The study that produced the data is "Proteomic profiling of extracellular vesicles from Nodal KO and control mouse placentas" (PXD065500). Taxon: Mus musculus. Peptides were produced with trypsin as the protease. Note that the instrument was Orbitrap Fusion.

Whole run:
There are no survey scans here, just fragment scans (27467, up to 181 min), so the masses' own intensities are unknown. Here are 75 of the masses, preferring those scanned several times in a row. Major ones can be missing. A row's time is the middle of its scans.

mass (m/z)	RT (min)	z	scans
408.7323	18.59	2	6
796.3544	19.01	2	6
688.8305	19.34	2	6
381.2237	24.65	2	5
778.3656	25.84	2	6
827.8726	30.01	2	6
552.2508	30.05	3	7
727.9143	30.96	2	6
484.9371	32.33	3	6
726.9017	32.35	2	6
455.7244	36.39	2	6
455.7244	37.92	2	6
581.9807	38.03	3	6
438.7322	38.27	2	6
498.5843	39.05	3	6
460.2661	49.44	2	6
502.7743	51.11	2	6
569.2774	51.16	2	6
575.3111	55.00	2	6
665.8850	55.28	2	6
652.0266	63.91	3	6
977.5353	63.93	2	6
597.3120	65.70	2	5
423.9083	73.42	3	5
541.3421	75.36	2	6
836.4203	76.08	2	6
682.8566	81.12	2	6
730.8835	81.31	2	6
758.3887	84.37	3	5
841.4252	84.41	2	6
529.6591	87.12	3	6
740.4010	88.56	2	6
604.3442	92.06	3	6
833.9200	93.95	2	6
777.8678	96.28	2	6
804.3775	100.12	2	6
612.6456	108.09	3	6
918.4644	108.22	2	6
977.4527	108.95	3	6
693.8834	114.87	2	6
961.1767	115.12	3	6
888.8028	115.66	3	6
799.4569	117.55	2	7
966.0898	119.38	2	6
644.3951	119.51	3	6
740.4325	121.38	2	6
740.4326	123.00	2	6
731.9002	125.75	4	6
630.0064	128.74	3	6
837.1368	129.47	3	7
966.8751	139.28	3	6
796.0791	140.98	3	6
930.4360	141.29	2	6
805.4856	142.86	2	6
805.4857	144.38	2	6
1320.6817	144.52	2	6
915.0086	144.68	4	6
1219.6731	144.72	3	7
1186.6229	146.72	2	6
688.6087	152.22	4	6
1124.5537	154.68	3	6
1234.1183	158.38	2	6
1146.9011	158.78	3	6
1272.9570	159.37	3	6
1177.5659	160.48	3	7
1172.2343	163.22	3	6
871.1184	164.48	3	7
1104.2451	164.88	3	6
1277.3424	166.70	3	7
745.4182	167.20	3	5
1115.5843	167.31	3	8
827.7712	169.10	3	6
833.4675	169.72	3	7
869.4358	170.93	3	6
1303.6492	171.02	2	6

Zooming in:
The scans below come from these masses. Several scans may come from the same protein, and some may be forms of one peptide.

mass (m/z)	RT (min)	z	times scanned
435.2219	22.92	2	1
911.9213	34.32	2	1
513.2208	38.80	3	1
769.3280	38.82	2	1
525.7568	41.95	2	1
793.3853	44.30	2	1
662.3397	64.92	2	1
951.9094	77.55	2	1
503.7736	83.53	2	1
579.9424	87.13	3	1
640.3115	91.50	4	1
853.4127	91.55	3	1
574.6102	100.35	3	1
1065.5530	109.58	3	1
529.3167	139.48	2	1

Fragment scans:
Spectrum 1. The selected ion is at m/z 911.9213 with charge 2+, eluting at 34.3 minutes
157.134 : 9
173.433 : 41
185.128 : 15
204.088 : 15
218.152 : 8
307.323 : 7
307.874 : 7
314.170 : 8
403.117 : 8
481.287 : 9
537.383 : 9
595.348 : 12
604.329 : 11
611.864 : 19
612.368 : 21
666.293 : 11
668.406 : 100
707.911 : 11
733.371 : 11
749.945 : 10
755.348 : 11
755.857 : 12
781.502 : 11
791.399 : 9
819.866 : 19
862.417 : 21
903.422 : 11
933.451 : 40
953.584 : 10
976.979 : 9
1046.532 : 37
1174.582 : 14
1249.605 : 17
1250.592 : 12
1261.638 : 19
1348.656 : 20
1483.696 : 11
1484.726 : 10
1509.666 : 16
Sequences that fit: {"IAEC[+58.0055]SSQLAEEEEKAK": "fairly confident, 90%"}
From: Myosin-10 (Myh10, Q61879)
Fragment matches: 218.152 [y2]; 604.329 [y5]; 733.371 [y6]; 862.417 [y7]; 933.451 [y8]; 1046.532 [y9]; 1174.582 [y10]; 1261.638 [y11]; 1348.656 [y12]; 1509.666 [y13]; 755.348 [y13++]; 819.866 [y14++]; 185.128 [b2]; 314.170 [b3]; 157.134 [a2]; 903.422 [parent-NH3++]; 755.857 [y13++ isotope]

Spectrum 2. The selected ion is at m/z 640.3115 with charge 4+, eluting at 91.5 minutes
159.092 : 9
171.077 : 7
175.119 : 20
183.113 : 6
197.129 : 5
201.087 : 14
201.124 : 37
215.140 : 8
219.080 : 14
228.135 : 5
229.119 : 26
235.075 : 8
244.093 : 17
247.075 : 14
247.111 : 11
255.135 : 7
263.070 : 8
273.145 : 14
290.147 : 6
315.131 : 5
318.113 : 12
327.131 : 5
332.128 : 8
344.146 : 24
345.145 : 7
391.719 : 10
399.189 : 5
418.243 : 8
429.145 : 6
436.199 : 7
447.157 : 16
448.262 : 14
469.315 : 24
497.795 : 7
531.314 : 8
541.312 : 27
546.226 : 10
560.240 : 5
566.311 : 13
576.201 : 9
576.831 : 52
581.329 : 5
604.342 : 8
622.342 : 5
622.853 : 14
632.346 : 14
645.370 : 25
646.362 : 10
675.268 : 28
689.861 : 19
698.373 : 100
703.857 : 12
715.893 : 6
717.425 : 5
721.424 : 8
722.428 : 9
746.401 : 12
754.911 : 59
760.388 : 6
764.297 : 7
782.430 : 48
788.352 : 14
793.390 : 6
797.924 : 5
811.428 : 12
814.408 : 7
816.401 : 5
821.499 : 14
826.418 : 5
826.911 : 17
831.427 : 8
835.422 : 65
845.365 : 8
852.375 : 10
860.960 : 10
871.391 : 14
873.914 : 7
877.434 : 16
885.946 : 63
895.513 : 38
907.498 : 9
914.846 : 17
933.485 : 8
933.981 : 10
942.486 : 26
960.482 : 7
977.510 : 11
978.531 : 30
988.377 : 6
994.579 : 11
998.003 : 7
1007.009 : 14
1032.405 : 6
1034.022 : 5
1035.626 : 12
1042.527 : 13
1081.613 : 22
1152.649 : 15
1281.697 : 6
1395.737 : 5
Sequences that fit: {"VEDMAELTC[+58.0055]LNEASVLHNLKDR": "fairly confident, 90%"}
From: Myosin-10 (Myh10, Q61879)
Fragment matches: 175.119 [y1]; 290.147 [y2]; 418.243 [y3]; 645.370 [y5]; 782.430 [y6]; 391.719 [y6++]; 895.513 [y7]; 448.262 [y7++]; 994.579 [y8]; 497.795 [y8++]; 1081.613 [y9]; 541.312 [y9++]; 1152.649 [y10]; 576.831 [y10++]; 1281.697 [y11]; 1395.737 [y12]; 698.373 [y12++]; 754.911 [y13++]; 835.422 [y14++]; 885.946 [y15++]; 942.486 [y16++]; 1007.009 [y17++]; 1042.527 [y18++]; 229.119 [b2]; 344.146 [b3]; 546.226 [b5]; 675.268 [b6]; 788.352 [b7]; 632.346 [y11-H2O++]; 689.861 [y12-NH3++]; 746.401 [y13-NH3++]; 826.418 [y14-H2O++]; 826.911 [y14-NH3++]; 877.434 [y15-NH3++]; 933.485 [y16-H2O++]; 933.981 [y16-NH3++]; 998.003 [y17-H2O++]; 1034.022 [y18-NH3++]; 871.391 [b8-H2O]; 1032.405 [b9-H2O]; 201.124 [a2]; 197.129 [internal LT-H2O]; 201.087 [internal AE]; 215.140 [internal LT]; 219.080 [internal DM-CO]; 228.135 [internal LN]; 235.075 [internal TC[+58.0055]-CO]; 244.093 [internal NE]; 247.075 [internal DM]; 263.070 [internal TC[+58.0055]]; 315.131 [internal NEA]; 318.113 [internal DMA]; 332.128 [internal MAE]; 447.157 [internal EDMA]; 345.145 [b3 isotope]

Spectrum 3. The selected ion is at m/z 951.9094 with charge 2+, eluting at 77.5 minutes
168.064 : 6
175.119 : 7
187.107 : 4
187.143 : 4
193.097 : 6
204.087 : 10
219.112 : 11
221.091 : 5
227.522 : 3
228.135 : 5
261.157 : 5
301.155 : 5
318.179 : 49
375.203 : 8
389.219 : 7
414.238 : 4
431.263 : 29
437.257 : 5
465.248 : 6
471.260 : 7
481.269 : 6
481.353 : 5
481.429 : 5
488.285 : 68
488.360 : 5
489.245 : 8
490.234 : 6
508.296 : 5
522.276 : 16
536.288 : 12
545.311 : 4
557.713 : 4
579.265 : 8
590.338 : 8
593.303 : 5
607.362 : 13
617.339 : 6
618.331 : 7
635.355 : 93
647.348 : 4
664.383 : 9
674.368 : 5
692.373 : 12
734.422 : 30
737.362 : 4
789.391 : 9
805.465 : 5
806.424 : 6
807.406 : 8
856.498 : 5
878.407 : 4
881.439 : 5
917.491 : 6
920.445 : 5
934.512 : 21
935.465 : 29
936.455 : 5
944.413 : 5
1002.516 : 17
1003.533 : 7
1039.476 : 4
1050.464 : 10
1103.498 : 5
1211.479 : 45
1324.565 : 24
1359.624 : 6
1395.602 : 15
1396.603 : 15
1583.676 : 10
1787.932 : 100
Sequences that fit: {"GYVGMAIC[+58.0055]DGSSSQQWR": "fairly confident, 90%"}
From: Polypeptide N-acetylgalactosaminyltransferase 11 (Galnt11, Q921L8)
Fragment matches: 175.119 [y1]; 489.245 [y3]; 617.339 [y4]; 878.407 [y7]; 935.465 [y8]; 1050.464 [y9]; 1211.479 [y10]; 1324.565 [y11]; 1395.602 [y12]; 1583.676 [y14]; 221.091 [b2]; 579.265 [b6]; 1396.603 [b14-H2O]; 193.097 [a2]; 936.455 [y8 isotope]

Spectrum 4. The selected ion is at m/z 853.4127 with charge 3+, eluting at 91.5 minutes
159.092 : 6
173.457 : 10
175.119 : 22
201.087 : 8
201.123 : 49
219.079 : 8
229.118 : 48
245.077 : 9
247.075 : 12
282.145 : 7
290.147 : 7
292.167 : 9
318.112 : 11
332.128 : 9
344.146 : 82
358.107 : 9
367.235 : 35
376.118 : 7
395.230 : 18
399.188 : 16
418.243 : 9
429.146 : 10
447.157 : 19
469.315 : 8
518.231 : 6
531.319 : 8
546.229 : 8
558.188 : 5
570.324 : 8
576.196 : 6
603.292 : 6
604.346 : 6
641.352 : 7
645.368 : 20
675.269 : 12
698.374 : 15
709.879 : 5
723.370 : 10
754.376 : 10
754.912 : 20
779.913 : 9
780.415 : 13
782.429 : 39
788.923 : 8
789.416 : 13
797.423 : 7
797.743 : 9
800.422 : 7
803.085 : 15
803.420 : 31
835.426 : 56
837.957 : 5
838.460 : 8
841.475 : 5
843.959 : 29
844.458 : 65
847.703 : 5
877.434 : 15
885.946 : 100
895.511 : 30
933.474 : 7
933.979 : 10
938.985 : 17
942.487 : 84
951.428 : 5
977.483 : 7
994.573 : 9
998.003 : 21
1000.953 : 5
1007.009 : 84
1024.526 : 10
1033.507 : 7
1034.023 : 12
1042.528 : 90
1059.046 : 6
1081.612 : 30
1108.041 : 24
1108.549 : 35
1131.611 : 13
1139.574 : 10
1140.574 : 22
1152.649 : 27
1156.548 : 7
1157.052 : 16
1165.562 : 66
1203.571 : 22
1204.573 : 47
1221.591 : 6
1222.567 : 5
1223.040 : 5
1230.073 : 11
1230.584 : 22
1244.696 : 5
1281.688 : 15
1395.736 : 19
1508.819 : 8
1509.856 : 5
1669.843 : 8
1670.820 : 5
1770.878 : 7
The same neutral mass as scan 2, at another charge and at about the same time. The peaks in common include that scan's y12, y12++, y13++, y14++, y15++, y16++, y17++ and y18++.
Sequences that fit: {"VEDMAELTC[+58.0055]LNEASVLHNLKDR": "fairly confident, 90%"}
From: Myosin-10 (Myh10, Q61879)
Fragment matches: 175.119 [y1]; 290.147 [y2]; 418.243 [y3]; 531.319 [y4]; 645.368 [y5]; 782.429 [y6]; 895.511 [y7]; 994.573 [y8]; 1081.612 [y9]; 1152.649 [y10]; 1281.688 [y11]; 641.352 [y11++]; 1395.736 [y12]; 698.374 [y12++]; 1508.819 [y13]; 754.912 [y13++]; 1669.843 [y14]; 835.426 [y14++]; 1770.878 [y15]; 885.946 [y15++]; 942.487 [y16++]; 1007.009 [y17++]; 1042.528 [y18++]; 1108.041 [y19++]; 1165.562 [y20++]; 1230.073 [y21++]; 229.118 [b2]; 344.146 [b3]; 546.229 [b5]; 675.269 [b6]; 877.434 [y15-NH3++]; 933.474 [y16-H2O++]; 933.979 [y16-NH3++]; 998.003 [y17-H2O++]; 1034.023 [y18-NH3++]; 1156.548 [y20-H2O++]; 1157.052 [y20-NH3++]; 201.123 [a2]; 518.231 [a5]; 201.087 [internal AE]; 219.079 [internal DM-CO]; 245.077 [internal ED]; 247.075 [internal DM]; 318.112 [internal DMA]; 332.128 [internal MAE]; 358.107 [internal EDM-H2O]; 376.118 [internal EDM]; 447.157 [internal EDMA]; 1108.549 [y19++ isotope]; 1230.584 [y21++ isotope]; 1670.820 [y14 isotope]

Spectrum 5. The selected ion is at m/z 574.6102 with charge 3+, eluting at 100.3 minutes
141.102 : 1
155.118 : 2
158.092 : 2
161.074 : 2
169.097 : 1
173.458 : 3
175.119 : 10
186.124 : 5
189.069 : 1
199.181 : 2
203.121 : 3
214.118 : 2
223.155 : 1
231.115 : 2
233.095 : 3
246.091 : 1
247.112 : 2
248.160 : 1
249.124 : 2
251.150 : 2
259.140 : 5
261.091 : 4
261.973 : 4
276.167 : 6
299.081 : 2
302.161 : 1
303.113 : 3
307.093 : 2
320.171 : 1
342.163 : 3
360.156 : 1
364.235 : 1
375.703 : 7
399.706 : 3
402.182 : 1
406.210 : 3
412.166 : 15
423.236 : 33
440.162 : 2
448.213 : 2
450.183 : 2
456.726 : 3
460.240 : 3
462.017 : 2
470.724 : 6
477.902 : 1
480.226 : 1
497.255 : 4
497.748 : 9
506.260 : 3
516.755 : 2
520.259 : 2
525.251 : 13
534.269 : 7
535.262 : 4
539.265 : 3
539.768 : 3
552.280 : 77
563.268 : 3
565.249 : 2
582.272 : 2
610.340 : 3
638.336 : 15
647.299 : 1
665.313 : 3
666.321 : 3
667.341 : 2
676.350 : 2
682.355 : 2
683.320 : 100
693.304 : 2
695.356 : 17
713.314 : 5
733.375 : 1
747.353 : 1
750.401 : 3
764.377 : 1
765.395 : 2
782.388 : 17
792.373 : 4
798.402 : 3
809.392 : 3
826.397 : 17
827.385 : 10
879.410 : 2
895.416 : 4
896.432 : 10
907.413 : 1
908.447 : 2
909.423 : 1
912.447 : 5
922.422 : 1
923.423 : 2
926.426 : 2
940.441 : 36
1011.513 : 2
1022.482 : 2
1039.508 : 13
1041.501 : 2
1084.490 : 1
Sequences that fit: {"LC[+58.0055]HLLGMNVMEFTR": "fairly confident, 90%"}
From: Myosin-10 (Myh10, Q61879)
Fragment matches: 175.119 [y1]; 276.167 [y2]; 423.236 [y3]; 552.280 [y4]; 683.320 [y5]; 342.163 [y5++]; 782.388 [y6]; 896.432 [y7]; 1084.490 [y9]; 412.166 [b3]; 525.251 [b4]; 638.336 [b5]; 695.356 [b6]; 826.397 [b7]; 940.441 [b8]; 470.724 [b8++]; 1039.508 [b9]; 520.259 [b9++]; 158.092 [y1-NH3]; 259.140 [y2-NH3]; 406.210 [y3-NH3]; 534.269 [y4-H2O]; 665.313 [y5-H2O]; 764.377 [y6-H2O]; 879.410 [y7-NH3]; 922.422 [b8-H2O]; 923.423 [b8-NH3]; 1022.482 [b9-NH3]; 247.112 [a2]; 497.255 [a4]; 610.340 [a5]; 798.402 [a7]; 912.447 [a8]; 1011.513 [a9]; 161.074 [internal GM-CO]; 186.124 [internal NV-CO]; 189.069 [internal GM]; 203.121 [internal VM-CO]; 214.118 [internal NV]; 223.155 [internal HL-CO]; 231.115 [internal VM]; 233.095 [internal ME-CO]; 246.091 [internal MN]; 249.124 [internal FT]; 251.150 [internal HL]; 261.091 [internal ME]; 299.081 [internal C[+58.0055]H]; 303.113 [internal GMN]; 360.156 [internal VME]; 364.235 [internal HLL]; 402.182 [internal GMNV]

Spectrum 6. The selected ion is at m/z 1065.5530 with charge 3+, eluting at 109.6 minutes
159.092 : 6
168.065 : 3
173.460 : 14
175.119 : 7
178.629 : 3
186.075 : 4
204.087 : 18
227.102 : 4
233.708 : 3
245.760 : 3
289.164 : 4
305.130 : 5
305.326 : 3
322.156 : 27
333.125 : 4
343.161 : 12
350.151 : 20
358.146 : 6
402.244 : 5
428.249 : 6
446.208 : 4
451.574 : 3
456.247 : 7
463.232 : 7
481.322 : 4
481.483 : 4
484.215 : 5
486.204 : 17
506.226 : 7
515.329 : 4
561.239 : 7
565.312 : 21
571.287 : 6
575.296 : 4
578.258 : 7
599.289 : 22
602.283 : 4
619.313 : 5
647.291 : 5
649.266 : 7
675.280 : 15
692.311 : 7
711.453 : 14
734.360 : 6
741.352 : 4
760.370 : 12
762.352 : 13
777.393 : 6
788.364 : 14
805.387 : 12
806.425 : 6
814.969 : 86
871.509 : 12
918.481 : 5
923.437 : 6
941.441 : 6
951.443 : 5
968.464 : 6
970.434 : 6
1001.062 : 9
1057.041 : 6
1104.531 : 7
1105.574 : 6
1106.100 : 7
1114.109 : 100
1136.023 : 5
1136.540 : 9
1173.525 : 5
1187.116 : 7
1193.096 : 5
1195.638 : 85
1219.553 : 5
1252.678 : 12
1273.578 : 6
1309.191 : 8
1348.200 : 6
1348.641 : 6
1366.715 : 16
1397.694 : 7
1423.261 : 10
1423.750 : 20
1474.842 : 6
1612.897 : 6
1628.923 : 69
Sequences that fit: {"WYLDNIYPEMQIPGPNAKPQQPVLINR": "confident, 99%"}
From: Polypeptide N-acetylgalactosaminyltransferase 11 (Galnt11, Q921L8)
Fragment matches: 175.119 [y1]; 289.164 [y2]; 402.244 [y3]; 515.329 [y4]; 711.453 [y6]; 1474.842 [y13]; 1628.923 [y15]; 814.969 [y15++]; 871.509 [y16++]; 1001.062 [y18++]; 1114.109 [y20++]; 1195.638 [y21++]; 1309.191 [y23++]; 1366.715 [y24++]; 1423.261 [y25++]; 350.151 [b2]; 463.232 [b3]; 578.258 [b4]; 692.311 [b5]; 805.387 [b6]; 968.464 [b7]; 1187.116 [y21-NH3++]; 675.280 [b5-NH3]; 788.364 [b6-NH3]; 951.443 [b7-NH3]; 322.156 [a2]; 777.393 [a6]; 227.102 [internal PE]; 343.161 [internal LDN]; 358.146 [internal PEM]; 456.247 [internal LDNI]; 486.204 [internal PEMQ]; 506.226 [internal YLDN]; 565.312 [internal PGPNAK]; 599.289 [internal PEMQI]; 159.092 [imm. W]; 1423.750 [y25++ isotope]

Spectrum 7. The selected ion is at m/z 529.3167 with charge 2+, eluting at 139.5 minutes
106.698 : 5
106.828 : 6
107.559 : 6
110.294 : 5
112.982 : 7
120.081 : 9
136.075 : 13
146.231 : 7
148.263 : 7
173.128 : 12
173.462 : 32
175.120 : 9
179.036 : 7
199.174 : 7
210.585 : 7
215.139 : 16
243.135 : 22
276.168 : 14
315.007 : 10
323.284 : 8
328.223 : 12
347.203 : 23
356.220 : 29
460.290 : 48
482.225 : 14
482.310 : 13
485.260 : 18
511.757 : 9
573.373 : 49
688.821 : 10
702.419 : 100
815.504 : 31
Sequences that fit: {"LKNELLEAK": "tentative, 45%", "DLQKLLATR": "doubtful, 15%"}
From: Synaptotagmin-like protein 5 (Sytl5, Q80T23), if the peptide is right
Fragment matches (first sequence): 347.203 [y3]; 460.290 [y4]; 573.373 [y5]; 702.419 [y6]; 356.220 [b3]; 485.260 [b4]; 243.135 [b4++]

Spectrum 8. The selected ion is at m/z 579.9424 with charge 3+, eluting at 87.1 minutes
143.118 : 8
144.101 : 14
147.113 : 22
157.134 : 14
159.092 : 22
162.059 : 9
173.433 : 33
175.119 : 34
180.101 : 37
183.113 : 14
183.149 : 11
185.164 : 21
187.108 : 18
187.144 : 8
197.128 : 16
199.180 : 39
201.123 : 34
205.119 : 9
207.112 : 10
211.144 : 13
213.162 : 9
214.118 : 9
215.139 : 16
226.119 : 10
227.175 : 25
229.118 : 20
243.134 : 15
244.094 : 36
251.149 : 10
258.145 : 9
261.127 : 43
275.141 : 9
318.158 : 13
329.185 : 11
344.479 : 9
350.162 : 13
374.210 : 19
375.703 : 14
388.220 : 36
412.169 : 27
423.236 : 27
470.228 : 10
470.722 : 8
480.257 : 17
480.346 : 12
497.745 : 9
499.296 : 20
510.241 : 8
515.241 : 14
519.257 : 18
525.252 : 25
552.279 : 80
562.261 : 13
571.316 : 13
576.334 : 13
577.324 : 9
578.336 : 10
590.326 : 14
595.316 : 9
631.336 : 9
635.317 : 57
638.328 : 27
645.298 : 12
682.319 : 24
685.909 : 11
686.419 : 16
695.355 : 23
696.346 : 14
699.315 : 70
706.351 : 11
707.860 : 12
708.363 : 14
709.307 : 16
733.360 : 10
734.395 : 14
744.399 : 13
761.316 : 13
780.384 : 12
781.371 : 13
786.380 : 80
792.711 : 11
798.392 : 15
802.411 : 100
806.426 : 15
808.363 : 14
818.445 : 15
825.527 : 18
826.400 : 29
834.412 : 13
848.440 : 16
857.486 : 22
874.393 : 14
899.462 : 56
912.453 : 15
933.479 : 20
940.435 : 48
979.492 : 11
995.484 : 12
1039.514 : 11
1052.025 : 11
Compared with scan 5, this peptide measures about 16.00 Da heavier. The peaks in common include scan 5's b6, b7, b8, b8++, b9, y1, y3 and y4. Shifted by that mass, divided by the ion's charge: scan 5's y5 to 699.315, y5++ to 350.162, y6 to 798.392.
Sequences that fit: {"LC[+58.0055]HLLGMNVM[+15.9949]EFTR": "fairly confident, 90%"}
From: Myosin-10 (Myh10, Q61879)
Fragment matches: 175.119 [y1]; 423.236 [y3]; 552.279 [y4]; 699.315 [y5]; 350.162 [y5++]; 798.392 [y6]; 412.169 [b3]; 525.252 [b4]; 638.328 [b5]; 695.355 [b6]; 826.400 [b7]; 940.435 [b8]; 470.722 [b8++]; 1039.514 [b9]; 635.317 [y5-CH4SO]; 318.158 [y5-CH4SO++]; 734.395 [y6-CH4SO]; 780.384 [y6-H2O]; 781.371 [y6-NH3]; 848.440 [y7-CH4SO]; 912.453 [a8]; 696.346 [b6 isotope]

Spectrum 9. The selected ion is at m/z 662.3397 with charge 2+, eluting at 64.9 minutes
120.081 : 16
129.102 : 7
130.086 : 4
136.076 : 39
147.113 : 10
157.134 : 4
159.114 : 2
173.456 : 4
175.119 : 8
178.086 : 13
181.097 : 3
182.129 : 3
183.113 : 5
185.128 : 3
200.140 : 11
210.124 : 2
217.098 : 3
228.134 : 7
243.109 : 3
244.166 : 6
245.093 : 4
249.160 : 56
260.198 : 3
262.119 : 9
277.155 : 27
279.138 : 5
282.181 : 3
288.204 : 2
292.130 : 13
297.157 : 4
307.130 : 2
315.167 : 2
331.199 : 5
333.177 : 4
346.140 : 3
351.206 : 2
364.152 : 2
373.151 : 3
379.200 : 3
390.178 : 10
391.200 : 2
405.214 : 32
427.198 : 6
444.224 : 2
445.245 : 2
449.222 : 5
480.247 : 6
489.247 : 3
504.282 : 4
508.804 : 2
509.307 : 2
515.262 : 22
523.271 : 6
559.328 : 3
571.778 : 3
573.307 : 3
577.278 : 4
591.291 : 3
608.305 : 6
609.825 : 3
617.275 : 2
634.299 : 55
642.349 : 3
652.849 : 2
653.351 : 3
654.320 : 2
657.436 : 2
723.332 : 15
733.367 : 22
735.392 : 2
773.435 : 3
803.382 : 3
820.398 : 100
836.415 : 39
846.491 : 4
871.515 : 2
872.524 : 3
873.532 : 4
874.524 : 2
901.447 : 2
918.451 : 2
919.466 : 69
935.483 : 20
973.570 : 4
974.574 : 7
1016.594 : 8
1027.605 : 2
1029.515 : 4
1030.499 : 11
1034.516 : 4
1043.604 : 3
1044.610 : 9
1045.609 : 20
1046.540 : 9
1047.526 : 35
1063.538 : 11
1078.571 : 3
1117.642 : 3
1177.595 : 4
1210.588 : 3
Sequences that fit: {"LYQVSVGQC[+58.0055]LR": "fairly confident, 90%"}
From: Polypeptide N-acetylgalactosaminyltransferase 11 (Galnt11, Q921L8)
Fragment matches: 175.119 [y1]; 288.204 [y2]; 449.222 [y3]; 577.278 [y4]; 634.299 [y5]; 733.367 [y6]; 820.398 [y7]; 919.466 [y8]; 1047.526 [y9]; 1210.588 [y10]; 277.155 [b2]; 405.214 [b3]; 504.282 [b4]; 617.275 [y5-NH3]; 1029.515 [y9-H2O]; 1030.499 [y9-NH3]; 515.262 [y9-H2O++]; 573.307 [b5-H2O]; 249.160 [a2]; 200.140 [internal QV-CO]; 228.134 [internal QV]; 292.130 [internal YQ]; 297.157 [internal QVS-H2O]; 315.167 [internal QVS]; 391.200 [internal YQV]; 136.076 [imm. Y]

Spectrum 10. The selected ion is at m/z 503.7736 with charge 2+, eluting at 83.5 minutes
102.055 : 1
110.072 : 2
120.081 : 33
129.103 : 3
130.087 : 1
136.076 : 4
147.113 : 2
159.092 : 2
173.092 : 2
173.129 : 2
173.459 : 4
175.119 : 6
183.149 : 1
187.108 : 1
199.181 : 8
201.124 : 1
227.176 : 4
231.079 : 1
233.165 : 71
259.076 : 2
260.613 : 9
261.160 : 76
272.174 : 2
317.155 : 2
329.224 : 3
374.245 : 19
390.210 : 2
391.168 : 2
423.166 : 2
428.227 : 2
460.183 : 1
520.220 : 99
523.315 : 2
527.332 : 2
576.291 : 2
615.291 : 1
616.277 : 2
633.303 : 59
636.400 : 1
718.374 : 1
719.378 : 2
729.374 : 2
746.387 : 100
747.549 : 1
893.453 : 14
Sequences that fit: {"LFILPC[+58.0055]SR": "fairly confident, 90%"}
From: Polypeptide N-acetylgalactosaminyltransferase 11 (Galnt11, Q921L8) (or a close relative)
Fragment matches: 175.119 [y1]; 423.166 [y3]; 520.220 [y4]; 260.613 [y4++]; 633.303 [y5]; 317.155 [y5++]; 746.387 [y6]; 893.453 [y7]; 261.160 [b2]; 374.245 [b3]; 615.291 [y5-H2O]; 616.277 [y5-NH3]; 233.165 [a2]; 199.181 [internal IL-CO]; 227.176 [internal IL]; 231.079 [internal PC[+58.0055]-CO]; 259.076 [internal PC[+58.0055]]; 120.081 [imm. F]

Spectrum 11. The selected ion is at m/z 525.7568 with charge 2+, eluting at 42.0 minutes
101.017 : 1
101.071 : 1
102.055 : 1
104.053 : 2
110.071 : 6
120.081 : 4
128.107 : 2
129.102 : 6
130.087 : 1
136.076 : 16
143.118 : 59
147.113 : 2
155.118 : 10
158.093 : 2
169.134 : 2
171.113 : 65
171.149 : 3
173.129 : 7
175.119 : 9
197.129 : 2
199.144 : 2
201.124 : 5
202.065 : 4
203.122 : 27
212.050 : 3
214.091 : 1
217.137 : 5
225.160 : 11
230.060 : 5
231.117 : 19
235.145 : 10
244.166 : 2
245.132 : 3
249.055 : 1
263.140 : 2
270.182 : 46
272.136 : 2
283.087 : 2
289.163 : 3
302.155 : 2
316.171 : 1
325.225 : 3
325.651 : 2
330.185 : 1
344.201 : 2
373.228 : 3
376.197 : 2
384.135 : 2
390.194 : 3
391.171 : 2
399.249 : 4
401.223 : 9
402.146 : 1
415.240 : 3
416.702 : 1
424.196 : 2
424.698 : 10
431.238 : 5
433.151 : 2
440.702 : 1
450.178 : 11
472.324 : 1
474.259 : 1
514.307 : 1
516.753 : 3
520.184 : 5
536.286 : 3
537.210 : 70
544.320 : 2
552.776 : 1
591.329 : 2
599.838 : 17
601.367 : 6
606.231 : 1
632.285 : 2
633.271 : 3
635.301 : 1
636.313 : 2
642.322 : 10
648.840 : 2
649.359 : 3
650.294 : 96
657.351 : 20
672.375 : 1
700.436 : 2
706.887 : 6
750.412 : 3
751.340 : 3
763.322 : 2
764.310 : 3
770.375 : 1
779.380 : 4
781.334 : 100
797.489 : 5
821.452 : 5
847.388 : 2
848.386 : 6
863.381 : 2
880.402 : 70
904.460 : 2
Sequences that fit: {"AVVMISC[+58.0055]NR": "fairly confident, 90%"}
From: Cation-dependent mannose-6-phosphate receptor (M6pr, P24668)
Fragment matches: 175.119 [y1]; 289.163 [y2]; 450.178 [y3]; 537.210 [y4]; 650.294 [y5]; 325.651 [y5++]; 781.334 [y6]; 391.171 [y6++]; 880.402 [y7]; 440.702 [y7++]; 171.113 [b2]; 270.182 [b3]; 401.223 [b4]; 514.307 [b5]; 158.093 [y1-NH3]; 272.136 [y2-NH3]; 433.151 [y3-NH3]; 520.184 [y4-NH3]; 632.285 [y5-H2O]; 633.271 [y5-NH3]; 763.322 [y6-H2O]; 764.310 [y6-NH3]; 863.381 [y7-NH3]; 143.118 [a2]; 373.228 [a4]; 516.753 [parent-H2O++]; 171.149 [internal VV-CO]; 173.129 [internal IS-CO]; 199.144 [internal VV]; 201.124 [internal IS]; 203.122 [internal VM-CO]; 217.137 [internal MI-CO]; 231.117 [internal VM]; 245.132 [internal MI]; 249.055 [internal SC[+58.0055]]; 330.185 [internal VVM]; 344.201 [internal VMI]; 431.238 [internal VMIS]; 104.053 [imm. M]
Further peaks fit a co-eluting peptide: RLEAGDHPVELLAR/3 at m/z 525.96, with 472.324 [y4]; 601.367 [y5]; 642.322 [b6]; 700.436 [y6]; 779.380 [b7]; 797.489 [y7]

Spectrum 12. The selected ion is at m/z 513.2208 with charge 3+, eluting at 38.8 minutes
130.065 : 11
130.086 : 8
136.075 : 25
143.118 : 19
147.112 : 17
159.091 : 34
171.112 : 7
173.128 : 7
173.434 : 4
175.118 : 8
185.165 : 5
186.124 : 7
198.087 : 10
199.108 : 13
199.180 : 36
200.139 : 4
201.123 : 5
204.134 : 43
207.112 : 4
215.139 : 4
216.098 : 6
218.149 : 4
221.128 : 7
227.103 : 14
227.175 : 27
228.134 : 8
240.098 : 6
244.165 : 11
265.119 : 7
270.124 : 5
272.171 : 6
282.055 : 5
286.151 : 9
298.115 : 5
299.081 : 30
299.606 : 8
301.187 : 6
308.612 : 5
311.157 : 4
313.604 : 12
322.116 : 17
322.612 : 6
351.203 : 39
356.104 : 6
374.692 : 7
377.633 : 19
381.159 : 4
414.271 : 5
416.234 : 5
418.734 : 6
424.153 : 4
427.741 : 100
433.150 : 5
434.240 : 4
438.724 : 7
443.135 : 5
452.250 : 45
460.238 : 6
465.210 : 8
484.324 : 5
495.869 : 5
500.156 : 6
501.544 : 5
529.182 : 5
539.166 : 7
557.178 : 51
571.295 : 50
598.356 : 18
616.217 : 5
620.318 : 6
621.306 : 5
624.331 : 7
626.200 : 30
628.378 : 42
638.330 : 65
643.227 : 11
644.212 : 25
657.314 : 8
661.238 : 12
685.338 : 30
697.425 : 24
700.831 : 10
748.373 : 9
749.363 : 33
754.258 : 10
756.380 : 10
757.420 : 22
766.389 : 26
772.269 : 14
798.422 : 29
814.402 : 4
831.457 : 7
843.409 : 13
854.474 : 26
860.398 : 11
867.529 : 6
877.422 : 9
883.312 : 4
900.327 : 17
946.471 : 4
Sequences that fit: {"C[+58.0055]HGSGGSQQWTFGK": "fairly confident, 90%"}
From: Polypeptide N-acetylgalactosaminyltransferase 11 (Galnt11, Q921L8)
Fragment matches: 147.112 [y1]; 204.134 [y2]; 351.203 [y3]; 452.250 [y4]; 638.330 [y5]; 766.389 [y6]; 299.081 [b2]; 356.104 [b3]; 443.135 [b4]; 500.156 [b5]; 557.178 [b6]; 644.212 [b7]; 322.612 [b7++]; 772.269 [b8]; 900.327 [b9]; 130.086 [y1-NH3]; 186.124 [y2-H2O]; 434.240 [y4-H2O]; 620.318 [y5-H2O]; 621.306 [y5-NH3]; 311.157 [y5-NH3++]; 748.373 [y6-H2O]; 749.363 [y6-NH3]; 374.692 [y6-H2O++]; 877.422 [y7-NH3]; 438.724 [y7-H2O++]; 539.166 [b6-H2O]; 626.200 [b7-H2O]; 313.604 [b7-H2O++]; 754.258 [b8-H2O]; 377.633 [b8-H2O++]; 529.182 [a6]; 616.217 [a7]; 198.087 [internal SQ-H2O]; 216.098 [internal SQ]; 159.091 [imm. W]

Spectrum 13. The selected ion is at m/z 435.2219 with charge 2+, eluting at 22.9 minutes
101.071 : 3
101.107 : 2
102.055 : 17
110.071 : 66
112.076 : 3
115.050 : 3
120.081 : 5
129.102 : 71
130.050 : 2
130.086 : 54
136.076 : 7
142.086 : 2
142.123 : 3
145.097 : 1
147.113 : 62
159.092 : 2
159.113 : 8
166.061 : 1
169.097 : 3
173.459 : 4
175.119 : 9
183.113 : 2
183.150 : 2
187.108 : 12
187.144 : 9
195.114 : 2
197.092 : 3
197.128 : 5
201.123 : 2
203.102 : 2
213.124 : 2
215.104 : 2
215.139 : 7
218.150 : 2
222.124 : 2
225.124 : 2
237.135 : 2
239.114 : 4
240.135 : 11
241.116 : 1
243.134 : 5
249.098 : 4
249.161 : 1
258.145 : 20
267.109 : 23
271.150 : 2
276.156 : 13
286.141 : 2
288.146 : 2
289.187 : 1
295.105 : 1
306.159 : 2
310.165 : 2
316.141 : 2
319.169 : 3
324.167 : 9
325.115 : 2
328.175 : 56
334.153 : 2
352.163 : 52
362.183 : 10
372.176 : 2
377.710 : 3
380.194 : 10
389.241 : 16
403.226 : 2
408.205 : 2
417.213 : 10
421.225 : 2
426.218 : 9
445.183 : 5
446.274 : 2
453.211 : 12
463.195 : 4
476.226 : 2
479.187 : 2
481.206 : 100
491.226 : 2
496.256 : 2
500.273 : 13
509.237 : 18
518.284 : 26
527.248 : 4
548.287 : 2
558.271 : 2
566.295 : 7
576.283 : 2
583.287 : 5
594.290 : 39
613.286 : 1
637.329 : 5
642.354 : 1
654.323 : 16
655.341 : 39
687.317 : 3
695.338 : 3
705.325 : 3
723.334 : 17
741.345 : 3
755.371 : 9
Sequences that fit: {"N(deam)VHELEK": "confident, 99%"}
From: Myosin-10 (Myh10, Q61879) (or a close relative)
Fragment matches: 147.113 [y1]; 276.156 [y2]; 389.241 [y3]; 518.284 [y4]; 655.341 [y5]; 328.175 [y5++]; 377.710 [y6++]; 215.104 [b2]; 352.163 [b3]; 481.206 [b4]; 594.290 [b5]; 723.334 [b6]; 129.102 [y1-H2O]; 130.086 [y1-NH3]; 258.145 [y2-H2O]; 500.273 [y4-H2O]; 637.329 [y5-H2O]; 319.169 [y5-H2O++]; 197.092 [b2-H2O]; 334.153 [b3-H2O]; 463.195 [b4-H2O]; 576.283 [b5-H2O]; 705.325 [b6-H2O]; 187.108 [a2]; 324.167 [a3]; 453.211 [a4]; 566.295 [a5]; 695.338 [a6]; 426.218 [parent-H2O++]; 215.139 [internal EL-CO]; 225.124 [internal EL-H2O]; 237.135 [internal VH]; 239.114 [internal HE-CO]; 243.134 [internal EL]; 249.098 [internal HE-H2O]; 267.109 [internal HE]; 362.183 [internal HEL-H2O]; 372.176 [internal ELE]; 380.194 [internal HEL]; 509.237 [internal HELE]; 101.107 [imm. K]; 102.055 [imm. E]; 110.071 [imm. H]

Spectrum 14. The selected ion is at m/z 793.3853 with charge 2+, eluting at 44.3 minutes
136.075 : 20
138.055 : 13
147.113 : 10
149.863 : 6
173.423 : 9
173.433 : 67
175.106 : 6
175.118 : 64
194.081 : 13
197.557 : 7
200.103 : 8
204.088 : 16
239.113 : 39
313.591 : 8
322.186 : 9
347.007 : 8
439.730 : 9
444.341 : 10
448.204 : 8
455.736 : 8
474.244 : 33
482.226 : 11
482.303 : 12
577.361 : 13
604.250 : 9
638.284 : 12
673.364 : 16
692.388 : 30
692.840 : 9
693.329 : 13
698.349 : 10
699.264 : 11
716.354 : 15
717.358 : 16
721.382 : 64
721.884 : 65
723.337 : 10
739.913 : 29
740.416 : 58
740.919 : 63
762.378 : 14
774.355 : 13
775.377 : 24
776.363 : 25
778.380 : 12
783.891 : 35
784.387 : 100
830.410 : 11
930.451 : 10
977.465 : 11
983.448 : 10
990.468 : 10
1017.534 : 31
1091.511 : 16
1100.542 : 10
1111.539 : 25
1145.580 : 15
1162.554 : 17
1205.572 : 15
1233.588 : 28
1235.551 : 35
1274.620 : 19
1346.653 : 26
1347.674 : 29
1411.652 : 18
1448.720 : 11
Sequences that fit: unassigned

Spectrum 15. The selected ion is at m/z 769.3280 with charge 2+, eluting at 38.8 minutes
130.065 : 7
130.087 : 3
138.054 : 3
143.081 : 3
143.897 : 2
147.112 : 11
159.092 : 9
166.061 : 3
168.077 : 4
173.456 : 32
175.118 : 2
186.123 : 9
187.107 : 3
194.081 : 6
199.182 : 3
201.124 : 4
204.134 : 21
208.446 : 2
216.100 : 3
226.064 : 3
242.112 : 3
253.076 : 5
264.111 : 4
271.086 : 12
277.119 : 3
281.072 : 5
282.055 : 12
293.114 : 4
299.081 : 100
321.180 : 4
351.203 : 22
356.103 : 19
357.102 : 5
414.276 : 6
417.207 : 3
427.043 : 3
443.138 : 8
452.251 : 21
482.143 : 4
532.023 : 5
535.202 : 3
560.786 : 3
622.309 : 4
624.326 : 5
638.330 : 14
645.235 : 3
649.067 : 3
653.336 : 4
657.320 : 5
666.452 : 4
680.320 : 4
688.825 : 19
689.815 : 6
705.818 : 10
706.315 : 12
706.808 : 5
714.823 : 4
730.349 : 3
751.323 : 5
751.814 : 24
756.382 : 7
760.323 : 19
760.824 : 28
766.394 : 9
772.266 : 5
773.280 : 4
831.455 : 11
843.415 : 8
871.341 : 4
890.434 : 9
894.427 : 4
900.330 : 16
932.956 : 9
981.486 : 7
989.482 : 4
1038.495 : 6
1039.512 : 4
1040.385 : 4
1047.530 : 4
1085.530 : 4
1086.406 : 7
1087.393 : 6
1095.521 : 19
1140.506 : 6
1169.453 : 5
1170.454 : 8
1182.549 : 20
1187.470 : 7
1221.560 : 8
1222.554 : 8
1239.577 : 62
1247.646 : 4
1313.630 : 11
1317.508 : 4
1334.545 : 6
Same neutral mass as scan 12, in a different charge state and at about the same time. Shared peaks include that scan's b8, b9, y1, y2, y3, y4, y5 and y6.
Sequences that fit: {"C[+58.0055]HGSGGSQQWTFGK": "fairly confident, 90%"}
From: Polypeptide N-acetylgalactosaminyltransferase 11 (Galnt11, Q921L8)
Fragment matches: 147.112 [y1]; 204.134 [y2]; 351.203 [y3]; 452.251 [y4]; 638.330 [y5]; 766.394 [y6]; 894.427 [y7]; 981.486 [y8]; 1038.495 [y9]; 1095.521 [y10]; 1182.549 [y11]; 1239.577 [y12]; 688.825 [y13++]; 299.081 [b2]; 356.103 [b3]; 443.138 [b4]; 772.266 [b8]; 900.330 [b9]; 1086.406 [b10]; 1187.470 [b11]; 1334.545 [b12]; 130.087 [y1-NH3]; 186.123 [y2-H2O]; 187.107 [y2-NH3]; 1221.560 [y12-H2O]; 1222.554 [y12-NH3]; 680.320 [y13-NH3++]; 281.072 [b2-H2O]; 482.143 [b5-H2O]; 535.202 [b10-NH3++]; 1169.453 [b11-H2O]; 1170.454 [b11-NH3]; 1317.508 [b12-NH3]; 271.086 [a2]; 760.323 [parent-H2O++]; 760.824 [parent-NH3++]; 216.100 [internal SQ]; 159.092 [imm. W]; 357.102 [b3 isotope]; 773.280 [b8 isotope]; 1039.512 [y9 isotope]; 1087.393 [b10 isotope]

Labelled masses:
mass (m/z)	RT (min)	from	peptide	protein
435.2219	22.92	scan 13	N(deam)VHELEK	Myh10 (or a close relative)
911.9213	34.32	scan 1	IAEC[+58.0055]SSQLAEEEEKAK	Myh10
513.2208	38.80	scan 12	C[+58.0055]HGSGGSQQWTFGK	Galnt11
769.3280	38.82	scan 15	C[+58.0055]HGSGGSQQWTFGK	Galnt11
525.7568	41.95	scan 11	AVVMISC[+58.0055]NR	M6pr
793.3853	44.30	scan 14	unlabelled	-
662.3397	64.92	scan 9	LYQVSVGQC[+58.0055]LR	Galnt11
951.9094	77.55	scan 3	GYVGMAIC[+58.0055]DGSSSQQWR	Galnt11
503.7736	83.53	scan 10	LFILPC[+58.0055]SR	Galnt11 (or a close relative)
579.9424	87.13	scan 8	LC[+58.0055]HLLGMNVM[+15.9949]EFTR	Myh10
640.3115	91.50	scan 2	VEDMAELTC[+58.0055]LNEASVLHNLKDR	Myh10
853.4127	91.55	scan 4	VEDMAELTC[+58.0055]LNEASVLHNLKDR	Myh10
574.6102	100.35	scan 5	LC[+58.0055]HLLGMNVMEFTR	Myh10
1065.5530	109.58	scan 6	WYLDNIYPEMQIPGPNAKPQQPVLINR	Galnt11
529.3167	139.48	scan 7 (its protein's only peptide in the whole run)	LKNELLEAK (only a guess)	Sytl5, if the peptide is right (rests on one peptide)

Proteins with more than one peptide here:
- Scans 1, 2, 4, 5, 8 and 13: 4 peptides of Myosin-10 (Myh10, Q61879). These scans cover residues 87-108, 381-394, 1008-1023 and 1526-1532 of its 1976 residues. 1 of the peptides could also come from a close relative.
- Scans 3, 6, 9, 10, 12 and 15: 5 peptides of Polypeptide N-acetylgalactosaminyltransferase 11 (Galnt11, Q921L8). These scans cover residues 368-375, 446-472, 553-566, 570-580 and 589-605 of its 608 residues. 1 of the peptides could also come from a close relative.